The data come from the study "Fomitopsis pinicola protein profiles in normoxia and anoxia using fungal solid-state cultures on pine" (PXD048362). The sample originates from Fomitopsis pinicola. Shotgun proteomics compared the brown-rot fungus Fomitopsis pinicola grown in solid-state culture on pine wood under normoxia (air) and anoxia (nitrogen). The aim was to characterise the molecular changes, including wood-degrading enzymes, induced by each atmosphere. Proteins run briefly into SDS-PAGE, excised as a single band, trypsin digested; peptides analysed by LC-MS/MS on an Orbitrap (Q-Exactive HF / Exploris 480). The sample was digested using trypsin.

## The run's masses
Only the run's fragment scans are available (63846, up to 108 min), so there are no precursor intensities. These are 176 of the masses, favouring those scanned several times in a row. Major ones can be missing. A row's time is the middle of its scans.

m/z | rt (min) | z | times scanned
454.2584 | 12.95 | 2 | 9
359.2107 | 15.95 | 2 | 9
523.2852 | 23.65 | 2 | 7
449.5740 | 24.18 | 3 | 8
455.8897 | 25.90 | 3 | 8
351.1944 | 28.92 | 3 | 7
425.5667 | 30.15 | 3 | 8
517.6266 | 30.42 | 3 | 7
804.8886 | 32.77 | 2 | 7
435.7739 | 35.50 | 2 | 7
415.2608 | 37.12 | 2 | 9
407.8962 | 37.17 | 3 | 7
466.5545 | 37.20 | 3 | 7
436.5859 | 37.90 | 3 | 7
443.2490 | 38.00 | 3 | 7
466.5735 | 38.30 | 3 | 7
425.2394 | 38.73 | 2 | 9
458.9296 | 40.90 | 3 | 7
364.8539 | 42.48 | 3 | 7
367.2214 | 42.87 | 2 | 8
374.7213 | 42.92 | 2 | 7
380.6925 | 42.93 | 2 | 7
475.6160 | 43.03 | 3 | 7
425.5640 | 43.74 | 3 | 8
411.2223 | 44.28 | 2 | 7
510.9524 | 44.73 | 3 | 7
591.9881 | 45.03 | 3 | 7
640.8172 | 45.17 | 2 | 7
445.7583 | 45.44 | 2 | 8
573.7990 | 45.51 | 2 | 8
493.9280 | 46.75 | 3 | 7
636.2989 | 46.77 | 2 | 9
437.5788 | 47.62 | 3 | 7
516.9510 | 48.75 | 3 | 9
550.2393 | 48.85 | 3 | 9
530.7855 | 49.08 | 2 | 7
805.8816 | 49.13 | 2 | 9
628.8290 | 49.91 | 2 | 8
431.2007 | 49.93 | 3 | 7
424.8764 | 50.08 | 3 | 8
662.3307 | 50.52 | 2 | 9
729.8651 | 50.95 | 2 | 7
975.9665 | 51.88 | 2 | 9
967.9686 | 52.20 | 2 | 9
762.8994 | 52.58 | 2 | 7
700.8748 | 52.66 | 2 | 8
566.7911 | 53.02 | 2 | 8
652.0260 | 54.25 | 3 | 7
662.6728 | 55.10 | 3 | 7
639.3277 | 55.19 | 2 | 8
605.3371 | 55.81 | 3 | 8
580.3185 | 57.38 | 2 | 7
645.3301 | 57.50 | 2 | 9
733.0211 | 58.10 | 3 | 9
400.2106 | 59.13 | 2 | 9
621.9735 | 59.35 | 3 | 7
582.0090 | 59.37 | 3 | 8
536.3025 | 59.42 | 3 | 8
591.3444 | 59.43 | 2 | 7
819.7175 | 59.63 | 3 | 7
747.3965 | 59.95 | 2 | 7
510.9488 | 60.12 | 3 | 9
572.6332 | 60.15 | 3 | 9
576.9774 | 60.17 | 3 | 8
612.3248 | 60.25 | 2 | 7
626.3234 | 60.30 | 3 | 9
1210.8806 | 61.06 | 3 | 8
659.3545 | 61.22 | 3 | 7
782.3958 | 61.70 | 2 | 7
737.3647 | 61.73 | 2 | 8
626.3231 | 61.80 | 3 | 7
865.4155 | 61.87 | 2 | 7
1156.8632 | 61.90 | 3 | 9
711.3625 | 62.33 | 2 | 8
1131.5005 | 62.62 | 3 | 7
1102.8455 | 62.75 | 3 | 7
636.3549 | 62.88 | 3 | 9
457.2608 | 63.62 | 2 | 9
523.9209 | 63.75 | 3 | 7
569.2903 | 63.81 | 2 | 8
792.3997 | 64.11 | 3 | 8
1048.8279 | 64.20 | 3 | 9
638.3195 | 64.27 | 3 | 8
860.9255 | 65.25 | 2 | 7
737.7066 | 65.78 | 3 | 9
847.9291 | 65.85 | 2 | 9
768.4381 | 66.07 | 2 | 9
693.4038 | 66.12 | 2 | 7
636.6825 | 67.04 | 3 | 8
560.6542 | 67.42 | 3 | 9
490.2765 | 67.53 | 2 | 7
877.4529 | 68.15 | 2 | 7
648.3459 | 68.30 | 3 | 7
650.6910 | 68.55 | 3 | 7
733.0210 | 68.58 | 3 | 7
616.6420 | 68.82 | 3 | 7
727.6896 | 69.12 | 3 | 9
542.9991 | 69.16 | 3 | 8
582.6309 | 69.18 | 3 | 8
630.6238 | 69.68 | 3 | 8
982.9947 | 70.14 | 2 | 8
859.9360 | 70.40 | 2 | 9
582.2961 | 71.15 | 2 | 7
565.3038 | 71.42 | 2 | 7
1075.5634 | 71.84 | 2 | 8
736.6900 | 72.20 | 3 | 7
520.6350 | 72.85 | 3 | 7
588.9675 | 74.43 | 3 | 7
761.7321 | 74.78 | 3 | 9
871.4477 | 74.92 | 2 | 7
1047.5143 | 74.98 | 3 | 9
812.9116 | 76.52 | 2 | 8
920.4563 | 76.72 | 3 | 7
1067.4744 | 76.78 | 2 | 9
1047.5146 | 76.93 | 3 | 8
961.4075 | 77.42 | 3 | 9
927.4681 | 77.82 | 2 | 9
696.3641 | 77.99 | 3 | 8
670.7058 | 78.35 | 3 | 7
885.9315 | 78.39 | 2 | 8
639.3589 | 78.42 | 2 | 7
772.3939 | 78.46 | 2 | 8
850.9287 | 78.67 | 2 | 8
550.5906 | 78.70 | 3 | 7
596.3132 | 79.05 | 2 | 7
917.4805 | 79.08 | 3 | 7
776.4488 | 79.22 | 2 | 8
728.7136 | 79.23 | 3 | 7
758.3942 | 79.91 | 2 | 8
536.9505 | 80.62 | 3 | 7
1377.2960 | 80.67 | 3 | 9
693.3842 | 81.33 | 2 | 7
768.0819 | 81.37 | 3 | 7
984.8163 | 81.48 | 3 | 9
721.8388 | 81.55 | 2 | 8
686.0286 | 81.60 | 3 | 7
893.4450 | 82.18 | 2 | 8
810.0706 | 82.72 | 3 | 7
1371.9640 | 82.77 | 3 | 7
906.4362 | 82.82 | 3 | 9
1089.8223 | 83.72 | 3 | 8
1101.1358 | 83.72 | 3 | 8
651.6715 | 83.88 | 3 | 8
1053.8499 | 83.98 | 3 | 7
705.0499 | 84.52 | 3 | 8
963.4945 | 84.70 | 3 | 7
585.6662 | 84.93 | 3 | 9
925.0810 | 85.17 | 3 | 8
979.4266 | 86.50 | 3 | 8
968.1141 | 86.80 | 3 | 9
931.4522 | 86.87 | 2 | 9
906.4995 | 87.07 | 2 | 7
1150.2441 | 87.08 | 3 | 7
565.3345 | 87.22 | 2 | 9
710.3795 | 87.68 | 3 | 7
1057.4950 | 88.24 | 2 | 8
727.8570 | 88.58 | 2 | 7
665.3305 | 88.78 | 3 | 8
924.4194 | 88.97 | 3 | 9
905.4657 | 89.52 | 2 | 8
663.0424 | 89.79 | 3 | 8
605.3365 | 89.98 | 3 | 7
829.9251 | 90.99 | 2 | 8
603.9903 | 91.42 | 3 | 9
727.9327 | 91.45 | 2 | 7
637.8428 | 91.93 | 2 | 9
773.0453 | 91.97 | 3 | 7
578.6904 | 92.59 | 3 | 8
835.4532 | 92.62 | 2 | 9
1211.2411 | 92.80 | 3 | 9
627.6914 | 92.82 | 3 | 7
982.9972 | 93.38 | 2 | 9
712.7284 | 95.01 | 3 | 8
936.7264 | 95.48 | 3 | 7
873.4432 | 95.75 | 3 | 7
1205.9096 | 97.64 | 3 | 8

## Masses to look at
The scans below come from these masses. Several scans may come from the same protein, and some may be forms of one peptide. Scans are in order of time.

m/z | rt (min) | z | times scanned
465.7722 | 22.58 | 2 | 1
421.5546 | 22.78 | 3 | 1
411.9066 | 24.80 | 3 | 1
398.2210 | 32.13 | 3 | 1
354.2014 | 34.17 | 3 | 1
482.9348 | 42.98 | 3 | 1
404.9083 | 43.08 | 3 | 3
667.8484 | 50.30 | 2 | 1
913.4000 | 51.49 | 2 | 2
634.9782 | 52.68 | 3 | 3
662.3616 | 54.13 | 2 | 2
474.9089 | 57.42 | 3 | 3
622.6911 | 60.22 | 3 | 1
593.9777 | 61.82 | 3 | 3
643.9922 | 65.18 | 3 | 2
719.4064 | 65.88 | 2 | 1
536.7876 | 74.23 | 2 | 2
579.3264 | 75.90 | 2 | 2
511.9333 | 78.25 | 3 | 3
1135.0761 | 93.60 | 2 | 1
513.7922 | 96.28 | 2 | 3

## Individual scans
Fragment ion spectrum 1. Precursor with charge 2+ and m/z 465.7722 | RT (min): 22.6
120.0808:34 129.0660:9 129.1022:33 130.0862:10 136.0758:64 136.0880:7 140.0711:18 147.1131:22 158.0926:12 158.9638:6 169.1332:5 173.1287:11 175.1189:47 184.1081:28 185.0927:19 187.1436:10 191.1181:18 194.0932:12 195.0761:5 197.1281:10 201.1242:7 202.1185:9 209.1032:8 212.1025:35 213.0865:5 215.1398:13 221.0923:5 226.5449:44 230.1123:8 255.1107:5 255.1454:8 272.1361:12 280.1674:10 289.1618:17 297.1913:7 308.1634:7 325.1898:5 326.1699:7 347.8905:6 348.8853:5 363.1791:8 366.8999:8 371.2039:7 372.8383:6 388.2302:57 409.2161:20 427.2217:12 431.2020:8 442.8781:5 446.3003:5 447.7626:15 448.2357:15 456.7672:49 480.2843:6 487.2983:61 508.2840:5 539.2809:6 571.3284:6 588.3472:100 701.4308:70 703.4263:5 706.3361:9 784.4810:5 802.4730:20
Likeliest peptide: QTLTVVNR (99%)
Peak identities: y1 (175.12); y2 (289.16); y3 (388.23); y4 (487.30); y5 (588.35); y6 (701.43); y7 (802.47); b2 (230.11); y1-17 (158.09); y2-17 (272.14); y3-17 (371.20); b2-18 (212.10); b2-17 (213.09); b3-18 (325.19); b3-17 (326.17); b4-17 (427.22); a2 (202.12); p-18^2 (456.77); internal-TV-28 (173.13); internal-TL-28 (187.14); internal-TL-18 (197.13); internal-TV (201.12); internal-TL (215.14)

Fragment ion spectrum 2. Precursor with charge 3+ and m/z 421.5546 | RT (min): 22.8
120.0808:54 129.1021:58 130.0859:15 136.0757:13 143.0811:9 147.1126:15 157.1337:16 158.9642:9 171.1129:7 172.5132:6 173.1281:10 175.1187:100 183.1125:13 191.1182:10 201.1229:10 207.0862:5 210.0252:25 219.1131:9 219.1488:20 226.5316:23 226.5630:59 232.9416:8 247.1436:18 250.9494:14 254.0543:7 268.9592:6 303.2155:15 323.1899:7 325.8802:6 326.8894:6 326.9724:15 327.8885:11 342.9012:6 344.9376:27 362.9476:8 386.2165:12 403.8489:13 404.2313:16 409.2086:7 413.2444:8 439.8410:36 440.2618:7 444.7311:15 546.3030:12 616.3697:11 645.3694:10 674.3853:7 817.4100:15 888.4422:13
Likeliest peptide: GVFAAGDVQDKR (99%)
Peak identities: y1 (175.12); y2 (303.22); y4 (546.30); y5 (645.37); y5^2 (323.19); y7 (817.41); y7^2 (409.21); y8 (888.44); y8^2 (444.73); a2 (129.10); imm(F) (120.08)

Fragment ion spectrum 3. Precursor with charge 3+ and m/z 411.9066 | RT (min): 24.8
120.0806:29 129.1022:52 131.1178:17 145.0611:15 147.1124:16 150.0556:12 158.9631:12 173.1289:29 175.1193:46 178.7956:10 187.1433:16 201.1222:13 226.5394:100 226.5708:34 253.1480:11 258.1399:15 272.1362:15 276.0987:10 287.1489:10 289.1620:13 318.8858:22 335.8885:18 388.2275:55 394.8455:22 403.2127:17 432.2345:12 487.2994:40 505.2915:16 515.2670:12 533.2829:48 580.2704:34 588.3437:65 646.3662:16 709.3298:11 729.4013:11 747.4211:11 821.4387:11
Relative to scan 1, this peptide measures about 303.17 Da heavier. Recurring here: scan 1's y1, y2, y3, y4 and y5. Shifted by that mass: that scan's b2 to 533.28 (b4 here).
Likeliest peptide: FRQTLTVVNR (99%)
Peak identities: y1 (175.12); y2 (289.16); y3 (388.23); y4 (487.30); y5 (588.34); b3 (432.23); b4 (533.28); b5 (646.37); b6 (747.42); y2-17 (272.14); b2-17 (287.15); b4-18 (515.27); b4-18^2 (258.14); b6-18 (729.40); a4 (505.29); internal-TV-28 (173.13); internal-TV (201.12); imm(F) (120.08)

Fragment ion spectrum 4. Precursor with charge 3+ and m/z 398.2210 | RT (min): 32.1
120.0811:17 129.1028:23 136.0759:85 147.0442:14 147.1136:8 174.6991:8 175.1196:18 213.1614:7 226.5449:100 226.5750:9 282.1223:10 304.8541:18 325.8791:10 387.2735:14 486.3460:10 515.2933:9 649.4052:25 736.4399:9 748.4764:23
Likeliest peptide: YGSHVYVLVR (99%)
Peak identities: y1 (175.12); y3 (387.27); y4 (486.35); y5 (649.41); y6 (748.48); y9^2 (515.29); internal-VL (213.16); internal-GSH (282.12); imm(Y) (136.08)

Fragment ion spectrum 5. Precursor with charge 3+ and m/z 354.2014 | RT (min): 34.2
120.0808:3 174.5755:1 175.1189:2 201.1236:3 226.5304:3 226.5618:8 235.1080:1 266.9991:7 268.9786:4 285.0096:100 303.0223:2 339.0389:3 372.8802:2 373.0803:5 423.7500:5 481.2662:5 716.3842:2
Likeliest peptide: VDLSARPFR (90%)
Peak identities: y1 (175.12); y7^2 (423.75); y8^2 (481.27); y6-17 (716.38); imm(F) (120.08)

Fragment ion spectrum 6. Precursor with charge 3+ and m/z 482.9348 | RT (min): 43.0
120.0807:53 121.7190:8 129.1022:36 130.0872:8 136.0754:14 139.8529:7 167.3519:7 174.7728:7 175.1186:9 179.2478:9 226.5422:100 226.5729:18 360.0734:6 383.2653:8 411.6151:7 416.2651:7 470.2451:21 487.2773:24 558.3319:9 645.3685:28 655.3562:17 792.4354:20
Likeliest peptide: KIMNPAFSAAQLR (99%)
Peak identities: y1 (175.12); y3 (416.27); y5 (558.33); y6 (645.37); y7 (792.44); b4 (487.28); b6 (655.36); b4-17 (470.25); imm(F) (120.08)

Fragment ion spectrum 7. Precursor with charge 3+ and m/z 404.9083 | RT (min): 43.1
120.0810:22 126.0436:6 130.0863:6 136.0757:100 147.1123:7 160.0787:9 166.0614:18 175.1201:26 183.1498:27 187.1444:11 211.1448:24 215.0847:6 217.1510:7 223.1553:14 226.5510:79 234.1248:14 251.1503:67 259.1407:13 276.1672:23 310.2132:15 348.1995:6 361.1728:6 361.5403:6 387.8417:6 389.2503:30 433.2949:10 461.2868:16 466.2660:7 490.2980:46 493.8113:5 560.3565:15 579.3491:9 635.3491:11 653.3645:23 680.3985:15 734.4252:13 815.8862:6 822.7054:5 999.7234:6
Likeliest peptide: LHPIVYTLTR (99%)
Peak identities: y1 (175.12); y2 (276.17); y3 (389.25); y4 (490.30); y5 (653.36); b2 (251.15); b3 (348.20); b4 (461.29); b5 (560.36); y2-17 (259.14); y5-18 (635.35); y6-18 (734.43); a2 (223.16); a4 (433.29); internal-PI-28 (183.15); internal-PI (211.14); internal-PIV (310.21); imm(Y) (136.08)

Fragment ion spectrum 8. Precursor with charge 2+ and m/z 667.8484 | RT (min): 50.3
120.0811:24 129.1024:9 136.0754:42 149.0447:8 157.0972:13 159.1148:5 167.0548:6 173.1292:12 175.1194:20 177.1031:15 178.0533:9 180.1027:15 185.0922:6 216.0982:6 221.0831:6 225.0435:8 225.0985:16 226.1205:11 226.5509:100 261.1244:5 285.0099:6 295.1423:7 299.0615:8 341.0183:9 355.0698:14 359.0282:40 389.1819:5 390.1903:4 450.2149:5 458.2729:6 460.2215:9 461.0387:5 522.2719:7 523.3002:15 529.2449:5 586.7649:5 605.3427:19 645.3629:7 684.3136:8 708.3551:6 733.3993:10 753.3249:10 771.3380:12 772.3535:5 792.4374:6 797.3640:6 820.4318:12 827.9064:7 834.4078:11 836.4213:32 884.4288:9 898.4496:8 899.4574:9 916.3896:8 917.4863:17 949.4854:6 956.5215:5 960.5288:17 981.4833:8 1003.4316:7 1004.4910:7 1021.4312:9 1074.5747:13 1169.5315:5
Compared with scan 6, this peptide measures about 112.10 Da lighter. Shared peaks include that scan's y1, y6 and y7.
Likeliest peptide: IM[+15.9949]NPAFSAAQLR (90%)
Peak identities: y1 (175.12); y6 (645.36); y7 (792.44); y9 (960.53); y10 (1074.57); b2 (261.12); imm(F) (120.08)
Probably mixed in: SHPQYASYSPSQFISM[+15.9949]R (3+), giving b2 (225.10); y4 (522.27); b6 (684.31); b7 (771.34); y7 (884.43); y8 (981.48)

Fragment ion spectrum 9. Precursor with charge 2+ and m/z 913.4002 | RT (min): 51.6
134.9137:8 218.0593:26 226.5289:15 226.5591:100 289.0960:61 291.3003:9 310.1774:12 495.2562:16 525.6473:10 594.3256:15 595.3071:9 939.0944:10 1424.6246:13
Likeliest peptide: C[+57.0215]GALDEEDNEVVNAYK (90%)
Peak identities: y2 (310.18); y4 (495.26); y5 (594.33); y12 (1424.62); b2 (218.06); b3 (289.10)

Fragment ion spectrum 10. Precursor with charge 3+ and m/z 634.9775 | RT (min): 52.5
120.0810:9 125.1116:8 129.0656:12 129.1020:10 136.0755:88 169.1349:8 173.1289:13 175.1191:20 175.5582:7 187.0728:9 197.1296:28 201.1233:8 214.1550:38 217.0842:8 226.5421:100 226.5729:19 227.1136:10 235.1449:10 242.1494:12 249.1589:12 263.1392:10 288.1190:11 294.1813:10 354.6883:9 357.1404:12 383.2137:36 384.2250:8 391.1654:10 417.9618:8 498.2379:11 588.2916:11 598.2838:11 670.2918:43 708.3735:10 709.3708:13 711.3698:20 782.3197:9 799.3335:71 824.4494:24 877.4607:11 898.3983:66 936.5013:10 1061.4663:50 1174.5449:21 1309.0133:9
Likeliest peptide: QITGESILYVEGDDHAR (99%)
Peak identities: y1 (175.12); y3 (383.21); y4 (498.24); y6 (670.29); y7 (799.33); y8 (898.40); y9 (1061.47); y10 (1174.54); b2 (242.15); y7-18^2 (391.17); b6-18 (598.28); b7-18 (711.37); b8-18 (824.45); a2 (214.16); internal-SI-28 (173.13); internal-GE (187.07); internal-SI (201.12); internal-YV-28 (235.14); internal-YV (263.14); internal-TGE (288.12); imm(Y) (136.08)

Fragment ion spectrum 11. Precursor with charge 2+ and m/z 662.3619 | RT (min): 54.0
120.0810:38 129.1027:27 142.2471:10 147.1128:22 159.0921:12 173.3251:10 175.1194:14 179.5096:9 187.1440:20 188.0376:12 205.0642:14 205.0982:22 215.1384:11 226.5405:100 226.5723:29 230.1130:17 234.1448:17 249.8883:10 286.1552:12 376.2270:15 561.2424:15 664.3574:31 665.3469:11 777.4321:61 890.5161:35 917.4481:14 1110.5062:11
Likeliest peptide: FGTQIITETVSK (99%)
Peak identities: y1 (147.11); y2 (234.14); y6 (664.36); y7 (777.43); y8 (890.52); b2 (205.10); y1-18 (129.10); imm(F) (120.08)

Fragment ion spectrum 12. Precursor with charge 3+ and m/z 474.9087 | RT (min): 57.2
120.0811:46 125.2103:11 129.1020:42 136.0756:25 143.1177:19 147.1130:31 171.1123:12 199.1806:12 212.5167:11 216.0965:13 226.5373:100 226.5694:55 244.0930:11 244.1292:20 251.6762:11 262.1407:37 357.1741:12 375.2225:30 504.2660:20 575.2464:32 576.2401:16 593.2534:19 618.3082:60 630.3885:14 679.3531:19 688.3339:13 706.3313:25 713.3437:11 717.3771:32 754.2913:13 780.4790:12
Likeliest peptide: KDDFSLVNELDK (99%)
Peak identities: y1 (147.11); y2 (262.14); y3 (375.22); y4 (504.27); y5 (618.31); y6 (717.38); b2 (244.13); b5 (593.25); b6 (706.33); y1-18 (129.10); b5-18 (575.25); b6-18 (688.33); internal-NE-28 (216.10); internal-NE (244.09); internal-NEL (357.17); imm(F) (120.08)

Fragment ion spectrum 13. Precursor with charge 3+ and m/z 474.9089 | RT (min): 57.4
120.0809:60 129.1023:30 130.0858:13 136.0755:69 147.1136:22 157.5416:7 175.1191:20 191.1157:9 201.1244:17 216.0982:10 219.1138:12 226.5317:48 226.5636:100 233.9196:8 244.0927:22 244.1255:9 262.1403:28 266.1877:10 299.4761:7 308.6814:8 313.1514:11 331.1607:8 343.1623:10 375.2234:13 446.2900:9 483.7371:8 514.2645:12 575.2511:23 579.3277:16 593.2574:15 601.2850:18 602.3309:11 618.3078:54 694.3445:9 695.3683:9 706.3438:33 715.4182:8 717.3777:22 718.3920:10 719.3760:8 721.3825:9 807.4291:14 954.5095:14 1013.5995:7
The same precursor as scan 12 and at about the same time. Recurring here: that scan's b2, b5, b6, y1, y2, y3, y5 and y6.
Likeliest peptide: KDDFSLVNELDK (99%)
Peak identities: y1 (147.11); y2 (262.14); y3 (375.22); y5 (618.31); y6 (717.38); b2 (244.13); b5 (593.26); b6 (706.34); y1-18 (129.10); y1-17 (130.09); y5-17 (601.29); b5-18 (575.25); a3 (331.16); internal-VNE (343.16); imm(F) (120.08)

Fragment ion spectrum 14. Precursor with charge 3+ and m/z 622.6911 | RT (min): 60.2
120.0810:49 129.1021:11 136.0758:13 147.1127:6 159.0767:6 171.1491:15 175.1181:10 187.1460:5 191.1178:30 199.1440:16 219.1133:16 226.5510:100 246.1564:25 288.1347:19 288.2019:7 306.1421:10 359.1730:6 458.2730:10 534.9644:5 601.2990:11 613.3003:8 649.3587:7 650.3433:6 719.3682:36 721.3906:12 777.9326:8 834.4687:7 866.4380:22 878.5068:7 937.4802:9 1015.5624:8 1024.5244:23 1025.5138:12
Likeliest peptide: VVIIGSGPAGHTAAIYLAR (90%)
Peak identities: y1 (175.12); y2 (246.16); y8 (878.51); y9 (1015.56); y13^2 (649.36); y15^2 (721.39); y16^2 (777.93); y17^2 (834.47); b2 (199.14); a2 (171.15); imm(Y) (136.08)

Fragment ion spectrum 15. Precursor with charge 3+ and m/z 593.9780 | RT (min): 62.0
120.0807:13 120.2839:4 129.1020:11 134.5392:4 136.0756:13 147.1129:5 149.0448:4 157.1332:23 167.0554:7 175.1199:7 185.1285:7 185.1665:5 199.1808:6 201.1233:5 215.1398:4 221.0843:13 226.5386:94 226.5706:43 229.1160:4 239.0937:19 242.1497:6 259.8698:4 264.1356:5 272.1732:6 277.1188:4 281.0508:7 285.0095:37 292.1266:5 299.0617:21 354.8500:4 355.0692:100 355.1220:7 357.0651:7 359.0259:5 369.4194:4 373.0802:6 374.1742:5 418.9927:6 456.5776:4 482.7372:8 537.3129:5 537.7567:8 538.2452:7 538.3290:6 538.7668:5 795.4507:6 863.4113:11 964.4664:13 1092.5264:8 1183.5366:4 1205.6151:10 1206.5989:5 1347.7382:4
Likeliest peptide: AIQYVLQTSGYHFPR (99%)
Peak identities: y1 (175.12); y2 (272.17); y7 (863.41); y8 (964.47); y8^2 (482.74); y9 (1092.53); y10 (1205.62); b2 (185.13); y9-18^2 (537.76); a2 (157.13); imm(F) (120.08); imm(Y) (136.08)

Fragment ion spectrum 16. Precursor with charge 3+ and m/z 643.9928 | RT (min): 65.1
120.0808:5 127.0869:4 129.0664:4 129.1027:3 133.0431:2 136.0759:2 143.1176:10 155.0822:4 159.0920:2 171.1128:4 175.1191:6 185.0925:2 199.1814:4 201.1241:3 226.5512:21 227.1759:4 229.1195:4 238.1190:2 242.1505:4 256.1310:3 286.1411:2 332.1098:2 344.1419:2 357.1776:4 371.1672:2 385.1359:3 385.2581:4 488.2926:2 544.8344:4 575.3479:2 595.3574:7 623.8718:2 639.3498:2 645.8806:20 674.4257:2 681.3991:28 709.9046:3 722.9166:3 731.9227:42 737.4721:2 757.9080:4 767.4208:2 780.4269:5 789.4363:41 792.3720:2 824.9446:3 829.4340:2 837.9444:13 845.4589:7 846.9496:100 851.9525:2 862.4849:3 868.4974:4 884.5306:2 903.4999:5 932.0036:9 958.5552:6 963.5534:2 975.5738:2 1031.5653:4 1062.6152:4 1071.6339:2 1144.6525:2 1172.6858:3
Likeliest peptide: GPTC[+57.0215]PSWLYGHVLVTSR (90%)
Peak identities: y1 (175.12); y5 (575.35); y6 (674.43); y8 (868.50); y9 (1031.57); y10 (1144.65); y13^2 (757.91); b2 (155.08); b3 (256.13); b3-18 (238.12); a2 (127.09); imm(C(cam)) (133.04); imm(Y) (136.08); imm(W) (159.09)

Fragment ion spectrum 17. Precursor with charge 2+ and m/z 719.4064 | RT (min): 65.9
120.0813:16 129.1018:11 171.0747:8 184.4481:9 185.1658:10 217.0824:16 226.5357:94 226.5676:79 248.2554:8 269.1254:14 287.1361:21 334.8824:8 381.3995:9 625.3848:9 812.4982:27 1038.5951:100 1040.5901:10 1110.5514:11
Likeliest peptide: ASQLPEPIILGGSR (60%) or none of these (40%)
Peak identities: y8 (812.50); y10 (1038.60); b3 (287.14); b3-18 (269.13)

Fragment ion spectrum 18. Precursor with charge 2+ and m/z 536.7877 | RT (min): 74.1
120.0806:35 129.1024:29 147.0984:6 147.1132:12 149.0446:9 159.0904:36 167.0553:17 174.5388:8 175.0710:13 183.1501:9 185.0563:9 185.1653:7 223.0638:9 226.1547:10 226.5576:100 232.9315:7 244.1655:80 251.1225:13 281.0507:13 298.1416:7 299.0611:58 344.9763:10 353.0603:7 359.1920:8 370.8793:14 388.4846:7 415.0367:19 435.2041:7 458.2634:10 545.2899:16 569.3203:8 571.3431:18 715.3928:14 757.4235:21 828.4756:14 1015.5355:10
Likeliest peptide: DSLWLVDPK (85%) or DSLWIVDPK (15%)
Mass alone cannot separate the I and L versions.
Peak identities (first sequence): y1 (147.11); y2 (244.17); y3 (359.19); y4 (458.26); y5 (571.34); y6 (757.42); y1-18 (129.10); y2-18 (226.15); b2-18 (185.06); b3-18 (298.14); a2 (175.07); imm(W) (159.09)

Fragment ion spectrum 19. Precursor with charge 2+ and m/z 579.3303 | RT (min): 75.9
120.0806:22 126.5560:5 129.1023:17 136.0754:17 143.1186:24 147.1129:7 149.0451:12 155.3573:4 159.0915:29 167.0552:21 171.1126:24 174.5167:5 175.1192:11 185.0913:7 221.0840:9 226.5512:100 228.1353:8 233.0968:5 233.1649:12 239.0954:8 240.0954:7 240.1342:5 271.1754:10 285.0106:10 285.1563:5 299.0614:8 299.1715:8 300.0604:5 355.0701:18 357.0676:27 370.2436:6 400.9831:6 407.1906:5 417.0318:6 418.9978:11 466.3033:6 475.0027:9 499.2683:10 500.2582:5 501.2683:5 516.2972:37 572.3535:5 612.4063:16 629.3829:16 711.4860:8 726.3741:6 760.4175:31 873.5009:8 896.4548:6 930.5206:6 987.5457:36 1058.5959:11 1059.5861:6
Likeliest peptide: VAGGLMIPMIR (99%)
Peak identities: y1 (175.12); y4 (516.30); y5 (629.38); y6 (760.42); y7 (873.50); y8 (930.52); y9 (987.55); y10 (1058.60); b2 (171.11); b3 (228.14); b4 (285.16); y2-17 (271.18); y4-17 (499.27); a2 (143.12); internal-AGGL (299.17)

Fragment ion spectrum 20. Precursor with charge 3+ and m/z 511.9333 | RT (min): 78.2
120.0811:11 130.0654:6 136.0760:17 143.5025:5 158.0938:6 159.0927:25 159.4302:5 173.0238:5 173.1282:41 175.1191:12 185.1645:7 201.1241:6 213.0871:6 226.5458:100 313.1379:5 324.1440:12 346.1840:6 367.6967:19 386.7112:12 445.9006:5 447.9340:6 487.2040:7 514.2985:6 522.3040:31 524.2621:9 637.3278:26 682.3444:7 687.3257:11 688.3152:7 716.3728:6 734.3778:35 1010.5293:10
Likeliest peptide: SLWHYLPDSFIR (99%)
Peak identities: y1 (175.12); y4 (522.30); y5 (637.33); y6 (734.38); y6^2 (367.70); y8 (1010.53); b2 (201.12); b4 (524.26); b5 (687.33); y1-17 (158.09); y6-18 (716.37); a2 (173.13); internal-PD (213.09); internal-WH (324.14); imm(F) (120.08); imm(Y) (136.08); imm(W) (159.09)

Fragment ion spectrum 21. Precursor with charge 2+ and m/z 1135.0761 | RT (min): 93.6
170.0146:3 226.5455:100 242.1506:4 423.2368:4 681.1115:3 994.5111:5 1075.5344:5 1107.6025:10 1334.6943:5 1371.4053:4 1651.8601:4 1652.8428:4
Likeliest peptide: IQSTSTSTEQVINVATWFTR (90%)
Peak identities: y3 (423.24); y8 (994.51); y9 (1107.60); y14 (1651.86); b2 (242.15)

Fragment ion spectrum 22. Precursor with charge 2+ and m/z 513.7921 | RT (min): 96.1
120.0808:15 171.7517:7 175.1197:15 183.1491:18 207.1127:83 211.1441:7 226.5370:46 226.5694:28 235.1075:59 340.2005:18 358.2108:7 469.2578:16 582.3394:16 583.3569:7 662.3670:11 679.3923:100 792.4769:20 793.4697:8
Likeliest peptide: SFLPLFFR (99%)
Peak identities: y1 (175.12); y3 (469.26); y4 (582.34); y5 (679.39); y5^2 (340.20); y6 (792.48); b2 (235.11); y5-17 (662.37); a2 (207.11); internal-LP-28 (183.15); internal-LP (211.14); internal-FLP (358.21); imm(F) (120.08)

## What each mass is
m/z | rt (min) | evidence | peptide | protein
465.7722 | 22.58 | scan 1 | QTLTVVNR | Cytochrome P450 (S8DQQ5)
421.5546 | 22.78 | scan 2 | GVFAAGDVQDKR | thioredoxin-disulfide reductase (NADPH) (A0A165LB23)
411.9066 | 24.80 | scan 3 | FRQTLTVVNR | Cytochrome P450 (S8DQQ5)
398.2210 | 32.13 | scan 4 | YGSHVYVLVR | thioredoxin-disulfide reductase (NADPH) (A0A165LB23)
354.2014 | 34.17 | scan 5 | VDLSARPFR | thioredoxin-disulfide reductase (NADPH) (A0A165LB23)
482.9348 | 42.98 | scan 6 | KIMNPAFSAAQLR | Cytochrome P450 (S8DQQ5)
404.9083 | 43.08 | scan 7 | LHPIVYTLTR | Cytochrome P450 (S8DQQ5)
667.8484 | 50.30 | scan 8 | IM[+15.9949]NPAFSAAQLR | Cytochrome P450 (S8DQQ5)
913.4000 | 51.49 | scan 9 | C[+57.0215]GALDEEDNEVVNAYK | Cytochrome P450 (S8DQQ5)
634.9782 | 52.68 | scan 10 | QITGESILYVEGDDHAR | Cytochrome P450 (S8DQQ5)
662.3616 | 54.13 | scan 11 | FGTQIITETVSK | thioredoxin-disulfide reductase (NADPH) (A0A165LB23)
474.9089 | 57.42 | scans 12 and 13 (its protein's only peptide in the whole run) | KDDFSLVNELDK | Peroxisomal dehydratase (A0A165KMG6) (rests on one peptide)
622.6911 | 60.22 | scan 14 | VVIIGSGPAGHTAAIYLAR | thioredoxin-disulfide reductase (NADPH) (A0A165LB23)
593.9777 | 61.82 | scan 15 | AIQYVLQTSGYHFPR | Cytochrome P450 (S8DQQ5)
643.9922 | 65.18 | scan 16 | GPTC[+57.0215]PSWLYGHVLVTSR | Cytochrome P450 (S8DQQ5)
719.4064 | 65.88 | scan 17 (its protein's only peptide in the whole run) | ASQLPEPIILGGSR (uncertain) | Aromatic amino acid beta-eliminating lyase/threonine aldolase domain-containing protein (S8E2X6), if the peptide is right (rests on one peptide)
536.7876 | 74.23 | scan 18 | DSLWLVDPK | Cytochrome P450 (S8DQQ5)
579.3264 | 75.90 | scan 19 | VAGGLMIPMIR | Cytochrome P450 (S8DQQ5)
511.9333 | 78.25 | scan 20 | SLWHYLPDSFIR | Cytochrome P450 (S8DQQ5)
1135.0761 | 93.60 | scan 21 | IQSTSTSTEQVINVATWFTR | Cytochrome P450 (S8DQQ5)
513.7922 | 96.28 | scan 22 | SFLPLFFR | Cytochrome P450 (S8DQQ5)

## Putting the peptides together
- Scans 1, 3, 6, 7, 8, 9, 10, 15, 16, 18, 19, 20, 21 and 22: 14 peptides of Cytochrome P450 (FOMPIDRAFT_1033094, S8DQQ5, Fomitopsis schrenkii). These scans cover residues 33-49, 77-100, 110-126, 129-149, 162-181, 196-211, 230-241, 254-263, 385-394 and 515-525 of its 544 residues.
- Scans 2, 4, 5, 11 and 14: 5 peptides of thioredoxin-disulfide reductase (NADPH) (DAEQUDRAFT_741476, A0A165LB23, Daedalea quercina). These scans cover residues 28-46, 169-189, 267-276 and 373-384 of its 415 residues.